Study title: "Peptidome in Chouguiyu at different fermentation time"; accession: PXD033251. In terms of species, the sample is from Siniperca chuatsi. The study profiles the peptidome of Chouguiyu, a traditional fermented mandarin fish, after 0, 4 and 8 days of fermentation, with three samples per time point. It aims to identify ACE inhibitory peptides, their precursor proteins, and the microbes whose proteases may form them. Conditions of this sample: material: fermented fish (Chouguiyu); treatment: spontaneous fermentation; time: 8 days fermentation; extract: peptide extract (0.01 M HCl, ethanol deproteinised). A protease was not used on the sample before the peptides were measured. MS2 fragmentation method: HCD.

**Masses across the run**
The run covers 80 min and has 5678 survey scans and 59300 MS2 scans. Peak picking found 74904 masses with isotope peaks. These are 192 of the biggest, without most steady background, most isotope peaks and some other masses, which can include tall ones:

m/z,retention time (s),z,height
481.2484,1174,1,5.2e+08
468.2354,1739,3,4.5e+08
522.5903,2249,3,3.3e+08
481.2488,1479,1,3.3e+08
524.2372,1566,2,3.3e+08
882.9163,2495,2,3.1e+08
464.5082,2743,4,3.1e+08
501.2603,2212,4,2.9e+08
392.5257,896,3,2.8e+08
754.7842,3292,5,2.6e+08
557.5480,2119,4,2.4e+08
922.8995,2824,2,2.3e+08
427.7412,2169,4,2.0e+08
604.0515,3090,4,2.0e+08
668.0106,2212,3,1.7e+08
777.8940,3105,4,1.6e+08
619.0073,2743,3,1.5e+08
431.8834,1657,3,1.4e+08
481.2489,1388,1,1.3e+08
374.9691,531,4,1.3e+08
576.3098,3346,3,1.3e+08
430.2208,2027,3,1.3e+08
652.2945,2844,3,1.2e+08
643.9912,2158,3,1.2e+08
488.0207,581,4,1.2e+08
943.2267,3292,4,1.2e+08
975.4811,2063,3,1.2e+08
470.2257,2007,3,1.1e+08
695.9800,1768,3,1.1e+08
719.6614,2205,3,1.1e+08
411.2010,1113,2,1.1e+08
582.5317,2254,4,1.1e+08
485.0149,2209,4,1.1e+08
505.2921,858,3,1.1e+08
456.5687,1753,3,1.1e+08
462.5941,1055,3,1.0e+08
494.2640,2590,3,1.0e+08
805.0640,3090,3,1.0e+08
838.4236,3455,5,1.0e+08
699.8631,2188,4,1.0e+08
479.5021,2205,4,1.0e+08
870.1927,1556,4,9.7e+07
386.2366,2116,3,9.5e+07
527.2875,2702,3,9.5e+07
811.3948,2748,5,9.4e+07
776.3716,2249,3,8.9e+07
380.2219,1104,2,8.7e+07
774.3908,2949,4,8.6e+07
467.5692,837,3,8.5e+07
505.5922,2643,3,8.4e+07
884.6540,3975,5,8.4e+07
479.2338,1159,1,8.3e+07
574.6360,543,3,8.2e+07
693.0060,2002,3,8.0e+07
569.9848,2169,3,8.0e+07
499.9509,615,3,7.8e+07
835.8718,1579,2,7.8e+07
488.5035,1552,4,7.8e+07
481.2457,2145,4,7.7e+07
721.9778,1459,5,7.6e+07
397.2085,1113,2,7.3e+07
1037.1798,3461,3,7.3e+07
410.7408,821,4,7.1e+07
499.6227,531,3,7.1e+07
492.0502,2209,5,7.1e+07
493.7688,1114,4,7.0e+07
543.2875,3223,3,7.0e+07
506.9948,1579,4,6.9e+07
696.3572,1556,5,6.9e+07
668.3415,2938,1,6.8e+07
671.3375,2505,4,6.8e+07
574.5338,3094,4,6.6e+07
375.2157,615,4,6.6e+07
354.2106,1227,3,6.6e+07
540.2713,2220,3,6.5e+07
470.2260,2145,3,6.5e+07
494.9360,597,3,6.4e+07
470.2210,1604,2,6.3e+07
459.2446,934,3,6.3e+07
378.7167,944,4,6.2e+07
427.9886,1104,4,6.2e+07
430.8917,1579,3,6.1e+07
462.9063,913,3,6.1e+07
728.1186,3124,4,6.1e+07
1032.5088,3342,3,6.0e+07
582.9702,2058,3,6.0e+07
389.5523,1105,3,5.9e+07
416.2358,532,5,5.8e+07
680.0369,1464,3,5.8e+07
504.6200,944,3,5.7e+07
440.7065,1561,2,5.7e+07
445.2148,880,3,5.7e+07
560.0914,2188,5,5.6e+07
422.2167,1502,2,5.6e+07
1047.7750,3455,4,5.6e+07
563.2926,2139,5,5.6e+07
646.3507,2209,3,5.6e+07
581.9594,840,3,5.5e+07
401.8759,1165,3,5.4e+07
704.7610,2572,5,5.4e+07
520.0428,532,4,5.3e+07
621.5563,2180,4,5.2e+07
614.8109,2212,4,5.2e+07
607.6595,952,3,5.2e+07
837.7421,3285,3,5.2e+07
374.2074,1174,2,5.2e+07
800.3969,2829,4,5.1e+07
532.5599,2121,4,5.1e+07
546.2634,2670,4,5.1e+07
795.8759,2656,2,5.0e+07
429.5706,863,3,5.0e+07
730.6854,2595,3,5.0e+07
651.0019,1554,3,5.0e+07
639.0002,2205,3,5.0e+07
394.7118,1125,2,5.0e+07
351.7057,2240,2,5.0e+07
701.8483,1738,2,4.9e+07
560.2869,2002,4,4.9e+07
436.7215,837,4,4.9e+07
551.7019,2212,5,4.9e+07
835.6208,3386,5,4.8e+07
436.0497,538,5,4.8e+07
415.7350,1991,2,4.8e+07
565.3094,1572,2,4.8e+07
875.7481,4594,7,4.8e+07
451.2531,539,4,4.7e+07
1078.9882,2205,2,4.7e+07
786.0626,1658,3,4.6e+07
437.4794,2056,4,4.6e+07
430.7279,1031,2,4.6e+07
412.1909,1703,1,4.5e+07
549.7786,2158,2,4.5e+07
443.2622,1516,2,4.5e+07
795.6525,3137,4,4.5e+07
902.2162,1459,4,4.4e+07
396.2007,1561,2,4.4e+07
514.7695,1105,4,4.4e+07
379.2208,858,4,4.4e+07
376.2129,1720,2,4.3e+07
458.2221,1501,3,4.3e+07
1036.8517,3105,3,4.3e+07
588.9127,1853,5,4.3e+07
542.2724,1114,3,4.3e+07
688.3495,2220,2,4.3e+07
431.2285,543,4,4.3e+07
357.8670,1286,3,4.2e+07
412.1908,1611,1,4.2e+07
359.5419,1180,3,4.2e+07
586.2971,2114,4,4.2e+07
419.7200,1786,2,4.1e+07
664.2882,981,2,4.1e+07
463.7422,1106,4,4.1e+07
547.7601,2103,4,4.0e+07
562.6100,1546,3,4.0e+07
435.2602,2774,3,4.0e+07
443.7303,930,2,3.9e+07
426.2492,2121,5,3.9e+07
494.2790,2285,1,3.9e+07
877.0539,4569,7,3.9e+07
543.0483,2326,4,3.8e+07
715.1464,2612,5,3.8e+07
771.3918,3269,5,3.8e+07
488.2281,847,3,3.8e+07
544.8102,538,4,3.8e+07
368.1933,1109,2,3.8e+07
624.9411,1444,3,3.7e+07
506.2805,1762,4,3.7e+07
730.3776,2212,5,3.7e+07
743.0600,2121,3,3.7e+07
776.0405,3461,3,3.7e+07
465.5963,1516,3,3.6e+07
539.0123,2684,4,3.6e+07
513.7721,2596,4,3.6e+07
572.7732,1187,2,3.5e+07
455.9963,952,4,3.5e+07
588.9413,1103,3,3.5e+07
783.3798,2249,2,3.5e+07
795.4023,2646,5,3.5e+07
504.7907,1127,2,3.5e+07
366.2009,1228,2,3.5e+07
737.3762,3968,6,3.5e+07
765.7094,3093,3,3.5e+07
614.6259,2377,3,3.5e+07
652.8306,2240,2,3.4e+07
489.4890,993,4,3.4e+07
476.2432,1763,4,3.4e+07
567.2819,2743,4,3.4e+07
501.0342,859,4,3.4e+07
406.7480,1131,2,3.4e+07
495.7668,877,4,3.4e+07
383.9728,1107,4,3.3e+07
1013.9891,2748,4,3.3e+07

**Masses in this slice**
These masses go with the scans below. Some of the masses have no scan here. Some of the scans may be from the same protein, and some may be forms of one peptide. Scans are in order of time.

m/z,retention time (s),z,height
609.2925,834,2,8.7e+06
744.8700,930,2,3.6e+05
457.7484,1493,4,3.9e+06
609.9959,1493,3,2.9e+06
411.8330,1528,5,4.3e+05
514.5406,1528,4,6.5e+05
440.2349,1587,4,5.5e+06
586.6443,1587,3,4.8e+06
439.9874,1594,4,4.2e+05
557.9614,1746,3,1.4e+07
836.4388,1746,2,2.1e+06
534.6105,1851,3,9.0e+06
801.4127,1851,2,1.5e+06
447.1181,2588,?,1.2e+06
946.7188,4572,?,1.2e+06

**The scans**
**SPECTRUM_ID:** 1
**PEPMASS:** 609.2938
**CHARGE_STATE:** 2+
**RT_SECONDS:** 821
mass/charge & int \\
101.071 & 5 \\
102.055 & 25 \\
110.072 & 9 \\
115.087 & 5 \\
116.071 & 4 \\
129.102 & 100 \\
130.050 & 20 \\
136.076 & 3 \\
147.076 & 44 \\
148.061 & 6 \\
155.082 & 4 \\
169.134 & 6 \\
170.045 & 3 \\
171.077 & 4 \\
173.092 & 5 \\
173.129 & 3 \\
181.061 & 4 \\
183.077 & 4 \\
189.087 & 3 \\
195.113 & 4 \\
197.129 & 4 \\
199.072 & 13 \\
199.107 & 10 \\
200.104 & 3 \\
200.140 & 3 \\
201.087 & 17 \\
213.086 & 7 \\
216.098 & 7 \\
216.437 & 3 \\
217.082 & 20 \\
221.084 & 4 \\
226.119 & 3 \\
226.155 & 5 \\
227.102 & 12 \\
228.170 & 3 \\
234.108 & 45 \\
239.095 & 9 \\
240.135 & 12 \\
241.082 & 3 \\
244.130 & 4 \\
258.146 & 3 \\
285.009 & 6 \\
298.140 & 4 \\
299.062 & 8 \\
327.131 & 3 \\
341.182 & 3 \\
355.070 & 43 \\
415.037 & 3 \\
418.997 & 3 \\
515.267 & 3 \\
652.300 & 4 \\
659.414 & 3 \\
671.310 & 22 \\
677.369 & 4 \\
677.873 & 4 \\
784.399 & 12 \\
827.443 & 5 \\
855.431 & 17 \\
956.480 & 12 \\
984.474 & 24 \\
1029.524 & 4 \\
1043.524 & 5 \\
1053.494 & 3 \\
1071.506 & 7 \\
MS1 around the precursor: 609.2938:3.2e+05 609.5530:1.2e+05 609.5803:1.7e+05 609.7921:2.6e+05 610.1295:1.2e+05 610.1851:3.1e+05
Ion assignments: 147.08 y1 +Q, 234.11 y2 +S, 200.10 b2 +AQ, 671.31 b6, 784.40 b7 +I, 855.43 b8 +A, 984.47 b9 +E, 1071.51 b10 +S, 130.05 y1-NH3, 216.10 y2-H2O, 217.08 y2-NH3, 183.08 b2-NH3, 1053.49 b10-H2O, 956.48 a9, 101.07 Q immonium, 102.06 E immonium
Candidate sequences:
#1 AQERADIAESQ	99%
From: Fast skeletal muscle myosin heavy chain isoform 3 (G0YU50, Siniperca chuatsi)

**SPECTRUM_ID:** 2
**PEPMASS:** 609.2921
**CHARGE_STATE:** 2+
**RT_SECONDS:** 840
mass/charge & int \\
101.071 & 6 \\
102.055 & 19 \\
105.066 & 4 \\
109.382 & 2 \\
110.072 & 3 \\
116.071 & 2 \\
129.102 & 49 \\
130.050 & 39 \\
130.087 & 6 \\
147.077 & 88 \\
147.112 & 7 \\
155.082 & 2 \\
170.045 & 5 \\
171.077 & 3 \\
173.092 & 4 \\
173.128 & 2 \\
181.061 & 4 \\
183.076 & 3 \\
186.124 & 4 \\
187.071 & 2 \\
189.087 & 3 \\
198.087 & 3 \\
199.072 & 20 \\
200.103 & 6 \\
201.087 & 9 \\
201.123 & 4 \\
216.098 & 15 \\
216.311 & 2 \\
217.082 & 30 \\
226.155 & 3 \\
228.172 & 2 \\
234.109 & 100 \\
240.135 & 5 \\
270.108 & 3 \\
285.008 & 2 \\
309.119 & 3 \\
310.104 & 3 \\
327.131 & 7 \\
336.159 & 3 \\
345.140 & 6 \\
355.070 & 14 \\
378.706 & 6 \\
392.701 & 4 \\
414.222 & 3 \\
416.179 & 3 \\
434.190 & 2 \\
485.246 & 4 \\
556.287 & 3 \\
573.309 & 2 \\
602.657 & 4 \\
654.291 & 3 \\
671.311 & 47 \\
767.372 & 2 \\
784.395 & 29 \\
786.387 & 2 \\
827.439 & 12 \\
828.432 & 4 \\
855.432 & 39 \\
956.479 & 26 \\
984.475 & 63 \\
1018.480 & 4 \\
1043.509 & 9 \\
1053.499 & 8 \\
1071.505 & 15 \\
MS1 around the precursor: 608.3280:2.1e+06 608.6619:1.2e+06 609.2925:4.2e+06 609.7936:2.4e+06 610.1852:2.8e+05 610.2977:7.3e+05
The same precursor as scan 1 and at about the same time. The peaks in common include that scan's b2, b6, b7, b8, b9, b10, y1 and y2.
Ion assignments: 147.08 y1 +Q, 234.11 y2 +S, 434.19 y4 +AE, 1018.48 y9, 200.10 b2 +AQ, 485.25 b4 +ER, 556.29 b5 +A, 671.31 b6 +D, 336.16 b6²⁺, 784.40 b7 +I, 392.70 b7²⁺, 855.43 b8 +A, 984.48 b9 +E, 1071.51 b10 +S, 130.05 y1-NH3, 216.10 y2-H2O, 217.08 y2-NH3, 345.14 y3-H2O, 416.18 y4-H2O, 183.08 b2-NH3, 654.29 b6-NH3, 767.37 b7-NH3, 1053.50 b10-H2O, 827.44 a8, 956.48 a9, 1043.51 a10, 173.09 internal AE-CO, 187.07 internal AD, 201.09 internal AE, 101.07 Q immonium, 102.06 E immonium
Candidate sequences:
#1 AQERADIAESQ	99%
From: Fast skeletal muscle myosin heavy chain isoform 3 (G0YU50, Siniperca chuatsi)

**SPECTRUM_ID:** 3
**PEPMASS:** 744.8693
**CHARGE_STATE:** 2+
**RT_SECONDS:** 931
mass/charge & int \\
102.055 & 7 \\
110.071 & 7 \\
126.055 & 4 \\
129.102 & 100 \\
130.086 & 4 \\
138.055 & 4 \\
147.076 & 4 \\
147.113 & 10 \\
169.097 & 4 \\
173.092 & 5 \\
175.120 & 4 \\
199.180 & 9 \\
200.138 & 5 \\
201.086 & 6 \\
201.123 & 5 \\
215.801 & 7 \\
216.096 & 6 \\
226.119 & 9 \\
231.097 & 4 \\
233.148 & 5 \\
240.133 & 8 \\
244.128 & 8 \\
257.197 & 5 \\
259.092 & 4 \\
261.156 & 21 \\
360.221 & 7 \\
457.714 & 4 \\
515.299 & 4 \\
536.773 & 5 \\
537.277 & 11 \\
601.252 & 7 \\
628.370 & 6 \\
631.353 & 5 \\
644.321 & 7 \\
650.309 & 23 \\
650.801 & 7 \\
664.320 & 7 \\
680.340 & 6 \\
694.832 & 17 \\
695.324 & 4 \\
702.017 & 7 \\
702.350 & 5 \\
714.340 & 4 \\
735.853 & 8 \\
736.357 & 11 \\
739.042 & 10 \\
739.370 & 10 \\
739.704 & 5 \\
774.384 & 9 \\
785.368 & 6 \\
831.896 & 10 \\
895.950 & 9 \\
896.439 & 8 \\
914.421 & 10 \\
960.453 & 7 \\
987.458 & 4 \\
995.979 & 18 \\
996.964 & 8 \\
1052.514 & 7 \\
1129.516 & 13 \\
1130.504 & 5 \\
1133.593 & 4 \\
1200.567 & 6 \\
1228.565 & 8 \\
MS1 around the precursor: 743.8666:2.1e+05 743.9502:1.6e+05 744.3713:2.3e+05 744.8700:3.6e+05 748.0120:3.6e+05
Ion assignments: 147.11 y1 +K, 261.16 y2 +N, 360.22 y3 +V, 680.34 y12²⁺, 259.09 b2 +EE, 601.25 b5 +RAD, 714.34 b6 +I, 785.37 b7 +A, 914.42 b8 +E, 457.71 b8²⁺, 1129.52 b10 +SQ, 1228.57 b11 +V, 129.10 y1-H2O, 130.09 y1-NH3, 244.13 y2-NH3, 102.06 a1, 231.10 a2, 735.85 precursor-H2O²⁺, 736.36 precursor-NH3²⁺
Candidate sequences:
#1 EERADIAESQVNK	99%
From: Fast skeletal muscle myosin heavy chain isoform 3 (G0YU50, Siniperca chuatsi) (or a close relative)

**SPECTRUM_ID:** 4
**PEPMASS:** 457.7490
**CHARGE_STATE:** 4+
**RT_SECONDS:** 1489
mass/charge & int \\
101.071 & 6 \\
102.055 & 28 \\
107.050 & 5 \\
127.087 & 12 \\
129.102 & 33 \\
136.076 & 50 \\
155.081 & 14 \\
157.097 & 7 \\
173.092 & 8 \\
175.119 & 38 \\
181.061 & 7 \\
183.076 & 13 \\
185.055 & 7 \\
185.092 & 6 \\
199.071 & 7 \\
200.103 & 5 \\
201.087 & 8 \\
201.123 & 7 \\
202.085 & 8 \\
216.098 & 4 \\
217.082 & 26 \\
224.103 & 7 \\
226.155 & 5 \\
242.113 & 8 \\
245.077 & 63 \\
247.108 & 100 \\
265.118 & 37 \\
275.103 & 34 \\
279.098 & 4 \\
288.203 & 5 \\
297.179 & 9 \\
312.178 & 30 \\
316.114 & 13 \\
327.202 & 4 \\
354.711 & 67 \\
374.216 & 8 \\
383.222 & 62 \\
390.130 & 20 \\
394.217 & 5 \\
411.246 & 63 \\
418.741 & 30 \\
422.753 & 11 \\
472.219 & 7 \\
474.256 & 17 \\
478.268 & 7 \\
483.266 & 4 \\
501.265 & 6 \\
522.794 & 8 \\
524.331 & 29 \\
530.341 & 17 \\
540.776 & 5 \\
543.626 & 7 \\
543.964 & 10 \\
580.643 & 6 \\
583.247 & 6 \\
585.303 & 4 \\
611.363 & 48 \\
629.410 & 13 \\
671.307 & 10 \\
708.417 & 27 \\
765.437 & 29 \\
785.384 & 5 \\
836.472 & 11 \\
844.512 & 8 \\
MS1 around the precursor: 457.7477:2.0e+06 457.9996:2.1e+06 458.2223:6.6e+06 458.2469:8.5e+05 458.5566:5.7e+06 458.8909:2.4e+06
Ion assignments: 175.12 y1 +R, 288.20 y2 +L, 530.34 y4 +NK, 629.41 y5 +V, 422.75 y7²⁺ +SQ, 522.79 y9²⁺ +AE, 543.63 y14³⁺, 200.10 b2 +AQ, 671.31 b6, 478.27 y8-H2O²⁺, 183.08 b2-NH3, 101.07 Q immonium, 102.06 E immonium, 543.96 y14³⁺+i
Candidate sequences:
#1 AQERADIAESQVNKLR	90%
From: Fast skeletal muscle myosin heavy chain isoform 3 (G0YU50, Siniperca chuatsi)
Apparently also in the isolation window: ISKQEYDEAGPSIVHR [z=4] - 201.12 b2, 312.18 y2, 411.25 y3, 524.33 y4, 611.36 y5, 708.42 y6, 765.44 y7, 836.47 y8

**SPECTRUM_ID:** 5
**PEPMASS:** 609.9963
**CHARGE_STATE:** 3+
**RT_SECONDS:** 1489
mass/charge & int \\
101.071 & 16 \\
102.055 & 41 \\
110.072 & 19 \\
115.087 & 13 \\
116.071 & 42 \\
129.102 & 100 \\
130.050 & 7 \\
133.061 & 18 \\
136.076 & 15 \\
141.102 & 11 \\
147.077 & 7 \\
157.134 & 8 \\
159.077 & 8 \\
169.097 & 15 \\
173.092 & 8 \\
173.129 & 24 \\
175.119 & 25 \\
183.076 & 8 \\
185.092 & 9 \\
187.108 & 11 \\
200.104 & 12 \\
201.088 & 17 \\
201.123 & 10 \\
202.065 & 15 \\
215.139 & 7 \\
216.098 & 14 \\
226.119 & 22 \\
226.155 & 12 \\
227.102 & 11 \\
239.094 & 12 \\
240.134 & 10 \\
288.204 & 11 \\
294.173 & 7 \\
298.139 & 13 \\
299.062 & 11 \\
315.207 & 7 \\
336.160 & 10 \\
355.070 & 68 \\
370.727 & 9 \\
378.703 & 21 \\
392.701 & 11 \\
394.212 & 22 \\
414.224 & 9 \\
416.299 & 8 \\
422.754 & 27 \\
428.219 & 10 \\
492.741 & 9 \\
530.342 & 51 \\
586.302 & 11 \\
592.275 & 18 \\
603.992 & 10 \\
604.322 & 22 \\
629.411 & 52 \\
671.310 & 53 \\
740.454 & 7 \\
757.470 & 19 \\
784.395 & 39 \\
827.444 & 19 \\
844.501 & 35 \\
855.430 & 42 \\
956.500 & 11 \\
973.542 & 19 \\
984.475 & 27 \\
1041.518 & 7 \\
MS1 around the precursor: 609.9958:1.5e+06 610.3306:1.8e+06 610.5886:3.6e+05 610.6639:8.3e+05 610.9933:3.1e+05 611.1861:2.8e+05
The same neutral mass as scan 4, in a different charge state and at about the same time. Shared peaks include that scan's b2, b6, y1, y2, y4, y5 and y7²⁺.
Ion assignments: 175.12 y1 +R, 288.20 y2 +L, 416.30 y3 +K, 530.34 y4 +N, 629.41 y5 +V, 315.21 y5²⁺, 757.47 y6 +Q, 844.50 y7 +S, 422.75 y7²⁺, 973.54 y8 +E, 200.10 b2 +AQ, 671.31 b6, 336.16 b6²⁺, 784.40 b7 +I, 392.70 b7²⁺, 855.43 b8 +A, 428.22 b8²⁺, 984.48 b9 +E, 492.74 b9²⁺, 370.73 y6-NH3²⁺, 183.08 b2-NH3, 603.99 precursor-H2O³⁺, 604.32 precursor-NH3³⁺, 173.09 internal AE-CO, 201.09 internal AE, 216.10 internal SQ, 101.07 Q immonium, 102.06 E immonium
Candidate sequences:
#1 AQERADIAESQVNKLR	99%
From: Fast skeletal muscle myosin heavy chain isoform 3 (G0YU50, Siniperca chuatsi)

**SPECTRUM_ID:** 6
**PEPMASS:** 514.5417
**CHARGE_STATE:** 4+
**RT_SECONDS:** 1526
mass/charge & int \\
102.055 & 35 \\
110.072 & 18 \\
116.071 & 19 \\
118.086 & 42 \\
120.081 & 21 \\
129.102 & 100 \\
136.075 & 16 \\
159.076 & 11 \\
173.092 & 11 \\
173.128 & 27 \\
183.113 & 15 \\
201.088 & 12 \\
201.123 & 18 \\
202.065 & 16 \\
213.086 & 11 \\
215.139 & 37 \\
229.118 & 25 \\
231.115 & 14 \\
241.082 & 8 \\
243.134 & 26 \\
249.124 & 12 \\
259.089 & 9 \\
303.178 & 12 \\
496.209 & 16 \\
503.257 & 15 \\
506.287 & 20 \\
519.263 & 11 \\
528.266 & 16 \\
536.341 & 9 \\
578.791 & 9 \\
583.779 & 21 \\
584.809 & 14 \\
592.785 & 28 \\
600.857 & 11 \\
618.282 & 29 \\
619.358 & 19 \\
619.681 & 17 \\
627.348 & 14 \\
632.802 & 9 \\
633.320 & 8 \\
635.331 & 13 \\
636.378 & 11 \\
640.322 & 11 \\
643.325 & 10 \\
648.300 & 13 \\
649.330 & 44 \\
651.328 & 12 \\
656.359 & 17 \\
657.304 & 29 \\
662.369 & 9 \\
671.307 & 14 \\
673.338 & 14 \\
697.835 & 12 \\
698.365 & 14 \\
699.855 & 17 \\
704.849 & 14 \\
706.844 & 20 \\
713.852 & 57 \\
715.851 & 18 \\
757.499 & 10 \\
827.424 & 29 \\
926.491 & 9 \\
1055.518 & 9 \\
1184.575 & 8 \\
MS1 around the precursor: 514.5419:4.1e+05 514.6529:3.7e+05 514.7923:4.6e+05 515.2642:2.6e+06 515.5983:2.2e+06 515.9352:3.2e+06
Against scan 5, this peptide measures about 227.17 Da heavier. Shared peaks include scan 5's b6. Moved by the same mass, divided by the ion's charge: scan 5's y4 to 757.50 (y6 here), y7²⁺ to 536.34 (y9²⁺ here).
Ion assignments: 757.50 y6, 536.34 y9²⁺ +SQV, 600.86 y10²⁺ +E, 636.38 y11²⁺ +A, 619.36 y16³⁺, 671.31 b6, 706.84 b13²⁺, 827.42 b15²⁺ +KL, 129.10 y1-H2O, 697.84 b13-H2O²⁺, 102.06 E immonium
Candidate sequences:
#1 AQERADIAESQVNKLRVK	90%
From: Fast skeletal muscle myosin heavy chain isoform 3 (G0YU50, Siniperca chuatsi)

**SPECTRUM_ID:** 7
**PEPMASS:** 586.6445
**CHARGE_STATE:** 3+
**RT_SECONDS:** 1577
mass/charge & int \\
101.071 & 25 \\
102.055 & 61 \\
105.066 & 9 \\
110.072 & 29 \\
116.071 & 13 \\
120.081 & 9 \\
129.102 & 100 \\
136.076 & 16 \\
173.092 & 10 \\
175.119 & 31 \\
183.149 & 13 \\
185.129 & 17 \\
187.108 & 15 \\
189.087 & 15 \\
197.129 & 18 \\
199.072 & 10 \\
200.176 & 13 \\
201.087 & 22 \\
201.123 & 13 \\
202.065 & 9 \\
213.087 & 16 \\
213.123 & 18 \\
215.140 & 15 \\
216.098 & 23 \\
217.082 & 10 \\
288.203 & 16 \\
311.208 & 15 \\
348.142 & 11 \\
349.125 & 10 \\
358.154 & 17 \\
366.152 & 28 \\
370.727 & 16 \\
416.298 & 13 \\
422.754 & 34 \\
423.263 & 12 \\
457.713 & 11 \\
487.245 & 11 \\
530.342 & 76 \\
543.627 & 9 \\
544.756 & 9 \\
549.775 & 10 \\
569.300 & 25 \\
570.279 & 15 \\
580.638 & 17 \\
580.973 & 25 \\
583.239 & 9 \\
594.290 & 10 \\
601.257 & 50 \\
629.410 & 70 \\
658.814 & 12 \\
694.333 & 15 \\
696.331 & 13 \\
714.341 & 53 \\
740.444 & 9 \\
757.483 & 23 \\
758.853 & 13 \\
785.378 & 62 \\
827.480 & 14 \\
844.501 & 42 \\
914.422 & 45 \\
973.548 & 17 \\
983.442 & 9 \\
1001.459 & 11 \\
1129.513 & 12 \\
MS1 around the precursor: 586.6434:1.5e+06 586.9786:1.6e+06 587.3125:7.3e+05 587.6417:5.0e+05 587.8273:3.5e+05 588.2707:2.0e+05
Against scan 3, this peptide measures about 269.19 Da heavier. The peaks in common include that scan's b5, b6, b7, b8, b8²⁺ and b10. Moved by the same mass: scan 3's y1 to 416.30 (y3 here), y2 to 530.34 (y4 here), y3 to 629.41 (y5 here).
Ion assignments: 175.12 y1 +R, 288.20 y2 +L, 416.30 y3 +K, 530.34 y4 +N, 629.41 y5 +V, 844.50 y7 +SQ, 422.75 y7²⁺, 973.55 y8 +E, 543.63 y14³⁺, 601.26 b5, 714.34 b6 +I, 785.38 b7 +A, 914.42 b8 +E, 457.71 b8²⁺, 1001.46 b9 +S, 1129.51 b10 +Q, 740.44 y6-NH3, 370.73 y6-NH3²⁺, 827.48 y7-NH3, 696.33 b6-H2O, 983.44 b9-H2O, 102.06 a1, 580.64 precursor-H2O³⁺, 580.97 precursor-NH3³⁺, 173.09 internal AE-CO, 185.13 internal IA, 189.09 internal ES-CO, 199.07 internal ES-H2O, 201.09 internal AE, 216.10 internal SQ, 217.08 internal ES, 101.07 Q immonium
Candidate sequences:
#1 EERADIAESQVNKLR	99%
From: Fast skeletal muscle myosin heavy chain isoform 3 (G0YU50, Siniperca chuatsi) (or a close relative)

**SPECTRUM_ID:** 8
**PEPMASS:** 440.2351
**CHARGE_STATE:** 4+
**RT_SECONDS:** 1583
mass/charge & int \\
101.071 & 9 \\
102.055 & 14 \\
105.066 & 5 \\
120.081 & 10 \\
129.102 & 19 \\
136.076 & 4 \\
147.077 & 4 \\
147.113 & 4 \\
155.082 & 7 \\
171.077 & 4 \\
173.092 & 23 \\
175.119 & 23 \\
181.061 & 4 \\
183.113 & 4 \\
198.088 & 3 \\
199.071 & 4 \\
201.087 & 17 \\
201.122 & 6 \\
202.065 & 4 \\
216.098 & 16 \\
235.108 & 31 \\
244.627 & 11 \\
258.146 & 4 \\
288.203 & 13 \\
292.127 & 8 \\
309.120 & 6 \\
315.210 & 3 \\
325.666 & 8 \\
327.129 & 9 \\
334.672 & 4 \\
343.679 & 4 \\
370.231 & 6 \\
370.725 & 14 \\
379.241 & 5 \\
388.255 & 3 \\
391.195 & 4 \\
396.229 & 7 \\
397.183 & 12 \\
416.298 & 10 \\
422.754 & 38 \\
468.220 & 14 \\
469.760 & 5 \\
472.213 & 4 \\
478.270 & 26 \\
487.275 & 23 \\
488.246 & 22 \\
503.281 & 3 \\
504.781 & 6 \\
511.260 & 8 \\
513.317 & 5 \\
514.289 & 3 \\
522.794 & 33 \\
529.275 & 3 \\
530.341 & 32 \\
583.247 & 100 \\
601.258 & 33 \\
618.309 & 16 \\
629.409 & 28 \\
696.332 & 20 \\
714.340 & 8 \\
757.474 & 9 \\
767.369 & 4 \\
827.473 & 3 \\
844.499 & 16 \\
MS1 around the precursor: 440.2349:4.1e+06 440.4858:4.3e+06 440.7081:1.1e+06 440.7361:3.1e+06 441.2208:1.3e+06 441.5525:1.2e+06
The same neutral mass as scan 7, in a different charge state and at about the same time. The peaks in common include scan 7's b6, y1, y2, y3, y4, y5, y7 and y7²⁺.
Ion assignments: 175.12 y1 +R, 288.20 y2 +L, 416.30 y3 +K, 530.34 y4 +N, 629.41 y5 +V, 315.21 y5²⁺, 757.47 y6 +Q, 379.24 y6²⁺, 844.50 y7 +S, 422.75 y7²⁺, 487.28 y8²⁺ +E, 522.79 y9²⁺ +A, 601.26 b5, 714.34 b6 +I, 513.32 y4-NH3, 370.73 y6-NH3²⁺, 827.47 y7-NH3, 478.27 y8-H2O²⁺, 397.18 b3-H2O, 468.22 b4-H2O, 235.11 b4-NH3²⁺, 583.25 b5-H2O, 292.13 b5-H2O²⁺, 696.33 b6-H2O, 767.37 b7-H2O, 102.06 a1, 173.09 internal AE-CO, 198.09 internal SQ-H2O, 201.09 internal AE, 216.10 internal SQ, 472.21 internal ERAD, 101.07 Q immonium
Candidate sequences:
#1 EERADIAESQVNKLR	99%
From: Fast skeletal muscle myosin heavy chain isoform 3 (G0YU50, Siniperca chuatsi) (or a close relative)

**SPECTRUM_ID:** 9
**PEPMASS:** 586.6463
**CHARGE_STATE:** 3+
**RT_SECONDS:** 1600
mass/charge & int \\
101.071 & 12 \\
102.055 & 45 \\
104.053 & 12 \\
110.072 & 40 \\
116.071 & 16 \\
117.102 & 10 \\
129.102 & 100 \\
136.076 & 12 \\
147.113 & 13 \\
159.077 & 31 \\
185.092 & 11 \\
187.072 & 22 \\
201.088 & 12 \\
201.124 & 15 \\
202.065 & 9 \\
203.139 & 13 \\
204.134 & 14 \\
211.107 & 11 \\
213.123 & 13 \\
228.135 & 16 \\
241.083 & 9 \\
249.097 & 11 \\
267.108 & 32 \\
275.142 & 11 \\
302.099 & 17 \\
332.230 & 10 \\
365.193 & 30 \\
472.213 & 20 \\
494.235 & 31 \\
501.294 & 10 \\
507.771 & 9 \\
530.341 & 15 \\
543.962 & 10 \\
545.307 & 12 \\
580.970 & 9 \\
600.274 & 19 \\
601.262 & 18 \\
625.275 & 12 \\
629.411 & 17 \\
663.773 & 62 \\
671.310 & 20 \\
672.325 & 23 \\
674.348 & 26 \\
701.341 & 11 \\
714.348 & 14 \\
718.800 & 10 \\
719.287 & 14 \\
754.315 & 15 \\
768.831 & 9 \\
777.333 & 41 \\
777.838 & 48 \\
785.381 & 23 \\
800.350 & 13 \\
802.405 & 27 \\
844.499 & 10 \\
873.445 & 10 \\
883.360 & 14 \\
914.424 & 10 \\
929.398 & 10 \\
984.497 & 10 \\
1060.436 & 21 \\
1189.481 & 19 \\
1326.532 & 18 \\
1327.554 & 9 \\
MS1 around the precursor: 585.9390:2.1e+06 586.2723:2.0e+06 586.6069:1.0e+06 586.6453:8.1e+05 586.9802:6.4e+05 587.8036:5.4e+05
Same precursor as scan 7 and at about the same time. Recurring here: scan 7's b5, b6, b7, b8, y4, y5 and y7.
Ion assignments: 530.34 y4, 629.41 y5 +V, 844.50 y7 +SQ, 601.26 b5, 714.35 b6 +I, 785.38 b7 +A, 914.42 b8 +E, 241.08 b2-H2O, 102.06 a1, 580.97 precursor-NH3³⁺, 101.07 Q immonium
Candidate sequences:
#1 EERADIAESQVNKLR	90%
From: Fast skeletal muscle myosin heavy chain isoform 3 (G0YU50, Siniperca chuatsi) (or a close relative)

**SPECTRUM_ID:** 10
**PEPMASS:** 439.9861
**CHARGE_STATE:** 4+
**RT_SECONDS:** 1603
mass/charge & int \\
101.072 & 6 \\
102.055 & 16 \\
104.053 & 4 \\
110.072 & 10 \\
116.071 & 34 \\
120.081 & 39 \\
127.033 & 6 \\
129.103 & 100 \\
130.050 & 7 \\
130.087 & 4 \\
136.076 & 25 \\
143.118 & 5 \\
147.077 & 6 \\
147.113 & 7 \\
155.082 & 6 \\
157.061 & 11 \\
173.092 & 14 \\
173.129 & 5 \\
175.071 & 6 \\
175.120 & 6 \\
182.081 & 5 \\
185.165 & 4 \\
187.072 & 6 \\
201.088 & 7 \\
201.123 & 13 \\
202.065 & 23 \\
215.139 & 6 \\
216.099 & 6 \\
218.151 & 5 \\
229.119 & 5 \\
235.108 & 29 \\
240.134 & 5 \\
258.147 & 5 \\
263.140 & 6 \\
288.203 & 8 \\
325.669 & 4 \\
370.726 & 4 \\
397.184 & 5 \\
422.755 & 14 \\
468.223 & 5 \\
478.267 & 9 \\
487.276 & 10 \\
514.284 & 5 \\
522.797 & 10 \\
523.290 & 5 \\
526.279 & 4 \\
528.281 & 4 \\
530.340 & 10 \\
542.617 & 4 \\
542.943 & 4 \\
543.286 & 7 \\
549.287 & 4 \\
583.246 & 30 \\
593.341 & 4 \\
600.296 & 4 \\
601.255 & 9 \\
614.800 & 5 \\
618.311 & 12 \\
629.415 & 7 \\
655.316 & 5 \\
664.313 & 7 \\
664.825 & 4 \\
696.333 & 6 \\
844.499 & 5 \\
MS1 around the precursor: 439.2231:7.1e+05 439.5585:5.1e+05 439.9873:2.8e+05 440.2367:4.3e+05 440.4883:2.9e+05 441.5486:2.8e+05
Against scan 4, the neutral mass is about 71.05 Da lighter. Shared peaks include scan 4's y1, y2, y4, y5, y7²⁺ and y9²⁺.
Ion assignments: 175.12 y1 +R, 288.20 y2 +L, 530.34 y4 +NK, 629.42 y5 +V, 844.50 y7 +SQ, 422.76 y7²⁺, 487.28 y8²⁺ +E, 522.80 y9²⁺ +A, 528.28 b14³⁺, 370.73 y6-NH3²⁺, 478.27 y8-H2O²⁺, 514.28 y9-NH3²⁺, 397.18 b3-NH3, 468.22 b4-NH3, 583.25 b5-NH3, 696.33 b6-NH3, 101.07 a1, 102.06 E immonium
Candidate sequences:
#1 QERADIAESQVNKLR	90%
From: Fast skeletal muscle myosin heavy chain isoform 3 (G0YU50, Siniperca chuatsi)

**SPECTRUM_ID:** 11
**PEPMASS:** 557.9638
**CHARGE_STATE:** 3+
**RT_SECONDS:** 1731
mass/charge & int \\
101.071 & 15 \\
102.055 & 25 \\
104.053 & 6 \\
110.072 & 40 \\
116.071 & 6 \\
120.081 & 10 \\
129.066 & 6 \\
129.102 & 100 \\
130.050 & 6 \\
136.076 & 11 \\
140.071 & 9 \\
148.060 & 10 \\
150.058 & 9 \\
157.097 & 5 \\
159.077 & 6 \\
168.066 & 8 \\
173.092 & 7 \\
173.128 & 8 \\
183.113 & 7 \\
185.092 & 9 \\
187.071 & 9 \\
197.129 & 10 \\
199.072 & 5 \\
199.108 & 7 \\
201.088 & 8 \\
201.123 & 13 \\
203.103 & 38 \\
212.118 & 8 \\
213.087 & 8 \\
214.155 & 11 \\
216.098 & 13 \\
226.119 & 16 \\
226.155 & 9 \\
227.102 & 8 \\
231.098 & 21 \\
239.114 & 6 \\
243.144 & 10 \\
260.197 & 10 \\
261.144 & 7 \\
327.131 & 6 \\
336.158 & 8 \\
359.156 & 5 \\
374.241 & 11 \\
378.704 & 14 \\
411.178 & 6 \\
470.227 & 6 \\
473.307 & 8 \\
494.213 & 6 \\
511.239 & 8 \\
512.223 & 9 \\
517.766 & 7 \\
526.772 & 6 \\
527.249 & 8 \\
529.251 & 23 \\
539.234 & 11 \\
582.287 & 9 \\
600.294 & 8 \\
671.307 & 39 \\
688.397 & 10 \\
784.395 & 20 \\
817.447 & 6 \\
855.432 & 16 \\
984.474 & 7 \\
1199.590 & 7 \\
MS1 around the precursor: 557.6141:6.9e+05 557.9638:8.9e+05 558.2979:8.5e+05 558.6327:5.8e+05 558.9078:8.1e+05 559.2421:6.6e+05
Compared with scan 4, this peptide measures about 156.10 Da lighter. Recurring here: that scan's b6. Moved by the same mass: scan 4's y4 to 374.24 (y3 here), y5 to 473.31 (y4 here).
Ion assignments: 260.20 y2 +KL, 374.24 y3 +N, 473.31 y4 +V, 688.40 y6 +SQ, 817.45 y7 +E, 671.31 b6, 336.16 b6²⁺, 784.40 b7 +I, 855.43 b8 +A, 984.47 b9 +E, 527.25 b10-H2O²⁺, 101.07 Q immonium, 102.06 E immonium
Candidate sequences:
#1 AQERADIAESQVNKL	98%
From: Fast skeletal muscle myosin heavy chain isoform 3 (G0YU50, Siniperca chuatsi)

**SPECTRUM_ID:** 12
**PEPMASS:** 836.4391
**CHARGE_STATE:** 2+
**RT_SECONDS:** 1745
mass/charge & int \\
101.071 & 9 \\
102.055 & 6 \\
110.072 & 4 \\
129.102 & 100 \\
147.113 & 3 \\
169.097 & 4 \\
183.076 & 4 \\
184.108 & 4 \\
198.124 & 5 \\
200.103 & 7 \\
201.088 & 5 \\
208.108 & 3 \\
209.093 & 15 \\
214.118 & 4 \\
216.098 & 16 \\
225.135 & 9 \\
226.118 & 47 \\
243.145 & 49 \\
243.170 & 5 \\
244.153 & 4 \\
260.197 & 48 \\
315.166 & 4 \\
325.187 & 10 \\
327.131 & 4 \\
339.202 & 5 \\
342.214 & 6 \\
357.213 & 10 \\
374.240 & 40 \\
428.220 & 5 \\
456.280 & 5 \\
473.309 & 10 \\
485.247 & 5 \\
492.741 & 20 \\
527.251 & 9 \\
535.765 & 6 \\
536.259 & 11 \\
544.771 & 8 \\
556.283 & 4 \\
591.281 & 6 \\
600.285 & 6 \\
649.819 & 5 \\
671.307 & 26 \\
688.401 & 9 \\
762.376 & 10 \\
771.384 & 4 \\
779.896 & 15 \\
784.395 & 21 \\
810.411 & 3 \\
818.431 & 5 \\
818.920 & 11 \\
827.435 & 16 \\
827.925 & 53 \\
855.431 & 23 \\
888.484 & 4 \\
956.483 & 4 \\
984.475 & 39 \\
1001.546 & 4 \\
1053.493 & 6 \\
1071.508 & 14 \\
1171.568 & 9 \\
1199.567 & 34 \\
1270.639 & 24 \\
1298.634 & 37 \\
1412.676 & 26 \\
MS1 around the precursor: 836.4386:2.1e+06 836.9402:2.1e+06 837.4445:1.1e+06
Same neutral mass as scan 11, at another charge and at about the same time. Shared peaks include that scan's b6, b7, b8, b9, y2, y3, y4 and y6.
Ion assignments: 260.20 y2 +KL, 374.24 y3 +N, 473.31 y4 +V, 688.40 y6 +SQ, 888.48 y8 +AE, 200.10 b2 +AQ, 485.25 b4 +ER, 556.28 b5 +A, 671.31 b6 +D, 784.40 b7 +I, 855.43 b8 +A, 428.22 b8²⁺, 984.48 b9 +E, 492.74 b9²⁺, 1071.51 b10 +S, 536.26 b10²⁺, 1199.57 b11 +Q, 600.29 b11²⁺, 1298.63 b12 +V, 649.82 b12²⁺, 1412.68 b13 +N, 243.17 y2-NH3, 357.21 y3-NH3, 456.28 y4-NH3, 183.08 b2-NH3, 1053.49 b10-H2O, 527.25 b10-H2O²⁺, 591.28 b11-H2O²⁺, 762.38 b14-NH3²⁺, 956.48 a9, 1171.57 a11, 1270.64 a12, 827.44 precursor-H2O²⁺, 827.93 precursor-NH3²⁺, 201.09 internal AE, 214.12 internal VN, 216.10 internal SQ, 243.15 internal NK, 315.17 internal SQV, 342.21 internal VNK, 101.07 Q immonium, 102.06 E immonium
Candidate sequences:
#1 AQERADIAESQVNKL	99%
From: Fast skeletal muscle myosin heavy chain isoform 3 (G0YU50, Siniperca chuatsi)

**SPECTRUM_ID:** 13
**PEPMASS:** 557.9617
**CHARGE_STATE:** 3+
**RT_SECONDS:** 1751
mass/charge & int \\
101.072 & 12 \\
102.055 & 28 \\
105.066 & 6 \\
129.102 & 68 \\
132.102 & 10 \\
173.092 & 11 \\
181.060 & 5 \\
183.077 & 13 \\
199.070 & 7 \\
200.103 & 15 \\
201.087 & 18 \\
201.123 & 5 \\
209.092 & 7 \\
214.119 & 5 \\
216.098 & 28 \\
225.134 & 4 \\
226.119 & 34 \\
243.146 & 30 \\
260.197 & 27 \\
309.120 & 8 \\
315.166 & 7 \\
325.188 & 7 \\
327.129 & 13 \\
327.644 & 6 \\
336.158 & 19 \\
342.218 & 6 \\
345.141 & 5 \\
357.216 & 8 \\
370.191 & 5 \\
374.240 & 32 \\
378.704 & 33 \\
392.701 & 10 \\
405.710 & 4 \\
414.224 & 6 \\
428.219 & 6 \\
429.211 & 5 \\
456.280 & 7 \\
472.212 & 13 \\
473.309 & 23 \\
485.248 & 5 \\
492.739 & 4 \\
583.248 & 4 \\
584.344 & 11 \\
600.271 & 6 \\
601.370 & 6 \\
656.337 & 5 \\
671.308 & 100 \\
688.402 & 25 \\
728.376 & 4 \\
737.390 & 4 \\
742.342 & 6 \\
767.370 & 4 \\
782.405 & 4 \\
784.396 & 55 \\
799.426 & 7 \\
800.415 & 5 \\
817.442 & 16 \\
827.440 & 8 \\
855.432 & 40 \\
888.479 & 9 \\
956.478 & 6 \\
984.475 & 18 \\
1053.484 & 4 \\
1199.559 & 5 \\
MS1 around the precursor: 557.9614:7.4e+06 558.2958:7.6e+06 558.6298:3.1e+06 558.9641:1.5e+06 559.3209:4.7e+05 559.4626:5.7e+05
The same neutral mass as scan 12, at another charge and at about the same time. The peaks in common include scan 12's b9, b9²⁺, b11, y2, y3, y4, y6 and y8.
Ion assignments: 132.10 y1 +L, 260.20 y2 +K, 374.24 y3 +N, 473.31 y4 +V, 601.37 y5 +Q, 688.40 y6 +S, 817.44 y7 +E, 888.48 y8 +A, 200.10 b2 +AQ, 485.25 b4 +ER, 671.31 b6 +AD, 336.16 b6²⁺, 784.40 b7 +I, 392.70 b7²⁺, 855.43 b8 +A, 428.22 b8²⁺, 984.48 b9 +E, 492.74 b9²⁺, 1199.56 b11 +SQ, 357.22 y3-NH3, 456.28 y4-NH3, 584.34 y5-NH3, 799.43 y7-H2O, 800.42 y7-NH3, 728.38 y13-NH3²⁺, 183.08 b2-NH3, 327.64 b6-NH3²⁺, 767.37 b7-NH3, 827.44 a8, 956.48 a9, 173.09 internal AE-CO, 201.09 internal AE, 214.12 internal VN, 216.10 internal SQ, 243.15 internal NK, 315.17 internal SQV, 327.13 internal ESQ-H2O, 345.14 internal ESQ, 429.21 internal SQVN, 472.21 internal ERAD, 101.07 Q immonium, 102.06 E immonium
Candidate sequences:
#1 AQERADIAESQVNKL	99%
From: Fast skeletal muscle myosin heavy chain isoform 3 (G0YU50, Siniperca chuatsi)

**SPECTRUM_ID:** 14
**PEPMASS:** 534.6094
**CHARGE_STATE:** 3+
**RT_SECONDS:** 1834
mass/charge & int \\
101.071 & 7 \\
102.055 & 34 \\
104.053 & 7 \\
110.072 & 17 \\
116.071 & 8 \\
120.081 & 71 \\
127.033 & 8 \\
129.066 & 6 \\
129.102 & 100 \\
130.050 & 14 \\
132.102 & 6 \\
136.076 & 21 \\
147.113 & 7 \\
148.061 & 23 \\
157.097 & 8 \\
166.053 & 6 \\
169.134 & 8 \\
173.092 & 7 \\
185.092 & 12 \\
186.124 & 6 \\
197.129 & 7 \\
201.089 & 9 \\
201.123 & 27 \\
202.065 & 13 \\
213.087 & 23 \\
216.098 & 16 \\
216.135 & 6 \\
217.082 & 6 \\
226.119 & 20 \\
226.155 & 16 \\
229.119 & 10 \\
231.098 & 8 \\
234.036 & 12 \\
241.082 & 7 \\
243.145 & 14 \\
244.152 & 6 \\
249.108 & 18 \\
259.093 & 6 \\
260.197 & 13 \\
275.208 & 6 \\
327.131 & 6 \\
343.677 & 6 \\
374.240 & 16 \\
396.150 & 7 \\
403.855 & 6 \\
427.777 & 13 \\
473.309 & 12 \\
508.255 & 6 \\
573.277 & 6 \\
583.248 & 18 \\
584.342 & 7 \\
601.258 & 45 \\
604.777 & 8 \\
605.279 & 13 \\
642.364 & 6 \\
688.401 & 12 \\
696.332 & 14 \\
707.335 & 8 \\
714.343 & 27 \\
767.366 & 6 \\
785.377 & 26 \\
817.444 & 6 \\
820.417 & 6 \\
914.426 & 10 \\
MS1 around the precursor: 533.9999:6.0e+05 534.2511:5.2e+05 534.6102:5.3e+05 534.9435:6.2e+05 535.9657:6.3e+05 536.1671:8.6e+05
Compared with scan 3, the neutral mass is about 113.08 Da heavier. Recurring here: that scan's b2, b5, b6, b7 and b8. Shifted by that mass: that scan's y1 to 260.20 (y2 here), y2 to 374.24 (y3 here), y3 to 473.31 (y4 here).
Ion assignments: 132.10 y1 +L, 260.20 y2 +K, 374.24 y3 +N, 473.31 y4 +V, 688.40 y6 +SQ, 817.44 y7 +E, 259.09 b2 +EE, 601.26 b5 +RAD, 714.34 b6 +I, 785.38 b7 +A, 914.43 b8 +E, 584.34 y5-NH3, 241.08 b2-H2O, 583.25 b5-H2O, 696.33 b6-H2O, 767.37 b7-H2O, 102.06 a1, 231.10 a2, 101.07 Q immonium
Candidate sequences:
#1 EERADIAESQVNKL	99%
From: Fast skeletal muscle myosin heavy chain isoform 3 (G0YU50, Siniperca chuatsi) (or a close relative)

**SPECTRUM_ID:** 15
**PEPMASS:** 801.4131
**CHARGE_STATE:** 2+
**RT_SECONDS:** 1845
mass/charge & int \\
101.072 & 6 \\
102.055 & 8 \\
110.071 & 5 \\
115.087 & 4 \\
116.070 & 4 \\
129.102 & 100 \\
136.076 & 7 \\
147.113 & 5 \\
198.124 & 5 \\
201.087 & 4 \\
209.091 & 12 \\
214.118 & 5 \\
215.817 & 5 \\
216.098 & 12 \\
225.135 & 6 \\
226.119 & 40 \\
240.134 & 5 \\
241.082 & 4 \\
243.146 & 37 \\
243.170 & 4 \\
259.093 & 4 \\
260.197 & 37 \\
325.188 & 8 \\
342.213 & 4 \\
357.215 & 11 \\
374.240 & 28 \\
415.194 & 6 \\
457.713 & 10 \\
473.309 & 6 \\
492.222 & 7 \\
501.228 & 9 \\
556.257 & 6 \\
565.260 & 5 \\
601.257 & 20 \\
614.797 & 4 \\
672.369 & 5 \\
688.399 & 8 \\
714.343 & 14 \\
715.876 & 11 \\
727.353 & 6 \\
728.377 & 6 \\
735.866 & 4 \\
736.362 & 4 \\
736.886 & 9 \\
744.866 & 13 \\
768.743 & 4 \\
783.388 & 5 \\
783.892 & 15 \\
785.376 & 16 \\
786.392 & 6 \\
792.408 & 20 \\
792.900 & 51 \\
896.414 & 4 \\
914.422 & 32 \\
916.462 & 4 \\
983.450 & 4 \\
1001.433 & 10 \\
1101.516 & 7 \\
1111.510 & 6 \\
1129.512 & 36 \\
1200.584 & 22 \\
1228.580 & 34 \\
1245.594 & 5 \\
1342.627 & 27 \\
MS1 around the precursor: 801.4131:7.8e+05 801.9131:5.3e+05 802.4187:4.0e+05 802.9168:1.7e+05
The same neutral mass as scan 14, at another charge and at about the same time. Shared peaks include scan 14's b5, b6, b7, b8, y2, y3, y4 and y6.
Ion assignments: 260.20 y2 +KL, 374.24 y3 +N, 473.31 y4 +V, 688.40 y6 +SQ, 672.37 y12²⁺, 736.89 y13²⁺ +E, 259.09 b2 +EE, 415.19 b3 +R, 601.26 b5 +AD, 714.34 b6 +I, 785.38 b7 +A, 914.42 b8 +E, 457.71 b8²⁺, 501.23 b9²⁺ +S, 1129.51 b10 +Q, 565.26 b10²⁺, 1228.58 b11 +V, 614.80 b11²⁺, 1342.63 b12 +N, 735.87 b13²⁺ +K, 243.17 y2-NH3, 357.22 y3-NH3, 728.38 y13-NH3²⁺, 241.08 b2-H2O, 896.41 b8-H2O, 983.45 b9-H2O, 492.22 b9-H2O²⁺, 1111.51 b10-H2O, 556.26 b10-H2O²⁺, 727.35 b13-NH3²⁺, 102.06 a1, 1101.52 a10, 1200.58 a11, 792.41 precursor-H2O²⁺, 792.90 precursor-NH3²⁺, 201.09 internal AE, 214.12 internal VN, 216.10 internal SQ, 243.15 internal NK, 342.21 internal VNK, 101.07 Q immonium, 736.36 b13²⁺+i
Candidate sequences:
#1 EERADIAESQVNKL	99%
From: Fast skeletal muscle myosin heavy chain isoform 3 (G0YU50, Siniperca chuatsi) (or a close relative)

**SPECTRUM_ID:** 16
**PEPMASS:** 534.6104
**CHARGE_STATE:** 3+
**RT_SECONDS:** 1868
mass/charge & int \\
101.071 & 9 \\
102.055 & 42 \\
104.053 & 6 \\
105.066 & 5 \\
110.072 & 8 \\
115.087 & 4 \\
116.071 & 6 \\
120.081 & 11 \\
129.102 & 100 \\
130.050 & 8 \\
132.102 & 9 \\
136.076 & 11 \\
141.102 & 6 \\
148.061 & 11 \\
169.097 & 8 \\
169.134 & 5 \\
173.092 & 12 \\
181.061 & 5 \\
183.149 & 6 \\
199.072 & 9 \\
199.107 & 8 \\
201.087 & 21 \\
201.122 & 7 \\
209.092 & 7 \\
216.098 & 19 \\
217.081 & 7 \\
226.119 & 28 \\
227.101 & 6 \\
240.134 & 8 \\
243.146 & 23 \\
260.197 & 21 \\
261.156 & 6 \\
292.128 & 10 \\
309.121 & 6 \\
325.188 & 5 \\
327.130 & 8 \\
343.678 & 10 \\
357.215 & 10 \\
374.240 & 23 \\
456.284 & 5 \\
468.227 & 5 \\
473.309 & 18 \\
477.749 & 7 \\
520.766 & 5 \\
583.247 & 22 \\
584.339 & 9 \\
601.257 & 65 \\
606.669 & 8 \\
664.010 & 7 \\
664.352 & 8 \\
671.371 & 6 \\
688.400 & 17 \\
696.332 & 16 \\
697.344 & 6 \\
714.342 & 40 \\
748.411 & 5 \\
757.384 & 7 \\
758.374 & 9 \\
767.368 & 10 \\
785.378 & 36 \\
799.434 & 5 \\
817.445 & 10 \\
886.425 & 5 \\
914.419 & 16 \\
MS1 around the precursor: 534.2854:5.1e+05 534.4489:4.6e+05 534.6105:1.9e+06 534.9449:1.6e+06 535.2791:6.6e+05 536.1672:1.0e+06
The same neutral mass as scan 15, in a different charge state and at about the same time. The peaks in common include that scan's b5, b6, b7, b8, y2, y3, y4 and y6.
Ion assignments: 132.10 y1 +L, 260.20 y2 +K, 374.24 y3 +N, 473.31 y4 +V, 688.40 y6 +SQ, 817.45 y7 +E, 601.26 b5, 714.34 b6 +I, 785.38 b7 +A, 914.42 b8 +E, 357.22 y3-NH3, 456.28 y4-NH3, 584.34 y5-NH3, 671.37 y6-NH3, 799.43 y7-H2O, 583.25 b5-H2O, 292.13 b5-H2O²⁺, 696.33 b6-H2O, 767.37 b7-H2O, 102.06 a1, 757.38 a7, 886.43 a8, 173.09 internal AE-CO, 199.07 internal ES-H2O, 201.09 internal AE, 216.10 internal SQ, 217.08 internal ES, 243.15 internal NK, 101.07 Q immonium
Candidate sequences:
#1 EERADIAESQVNKL	99%
From: Fast skeletal muscle myosin heavy chain isoform 3 (G0YU50, Siniperca chuatsi) (or a close relative)

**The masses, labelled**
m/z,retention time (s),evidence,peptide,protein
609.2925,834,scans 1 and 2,AQERADIAESQ,Fast skeletal muscle myosin heavy chain isoform 3 (G0YU50)
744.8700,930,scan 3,EERADIAESQVNK,Fast skeletal muscle myosin heavy chain isoform 3 (G0YU50) (or a close relative)
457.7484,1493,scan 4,AQERADIAESQVNKLR,Fast skeletal muscle myosin heavy chain isoform 3 (G0YU50)
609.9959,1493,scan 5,AQERADIAESQVNKLR,Fast skeletal muscle myosin heavy chain isoform 3 (G0YU50)
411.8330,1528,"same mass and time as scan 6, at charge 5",AQERADIAESQVNKLRVK,Fast skeletal muscle myosin heavy chain isoform 3 (G0YU50)
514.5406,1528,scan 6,AQERADIAESQVNKLRVK,Fast skeletal muscle myosin heavy chain isoform 3 (G0YU50)
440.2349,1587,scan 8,EERADIAESQVNKLR,Fast skeletal muscle myosin heavy chain isoform 3 (G0YU50) (or a close relative)
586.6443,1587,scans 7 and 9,EERADIAESQVNKLR,Fast skeletal muscle myosin heavy chain isoform 3 (G0YU50) (or a close relative)
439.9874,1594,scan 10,QERADIAESQVNKLR,Fast skeletal muscle myosin heavy chain isoform 3 (G0YU50)
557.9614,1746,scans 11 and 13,AQERADIAESQVNKL,Fast skeletal muscle myosin heavy chain isoform 3 (G0YU50)
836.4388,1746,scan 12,AQERADIAESQVNKL,Fast skeletal muscle myosin heavy chain isoform 3 (G0YU50)
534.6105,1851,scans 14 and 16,EERADIAESQVNKL,Fast skeletal muscle myosin heavy chain isoform 3 (G0YU50) (or a close relative)
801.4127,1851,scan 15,EERADIAESQVNKL,Fast skeletal muscle myosin heavy chain isoform 3 (G0YU50) (or a close relative)
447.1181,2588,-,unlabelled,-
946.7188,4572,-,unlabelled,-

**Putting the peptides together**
- Scans 1, 2, 3, 4, 5, 6, 7, 8, 9, 10, 11, 12, 13, 14, 15 and 16: 8 peptides of Fast skeletal muscle myosin heavy chain isoform 3 (G0YU50, Siniperca chuatsi). These scans cover residues 1909-1926 of its 1937 residues. 3 of the peptides could also come from a close relative.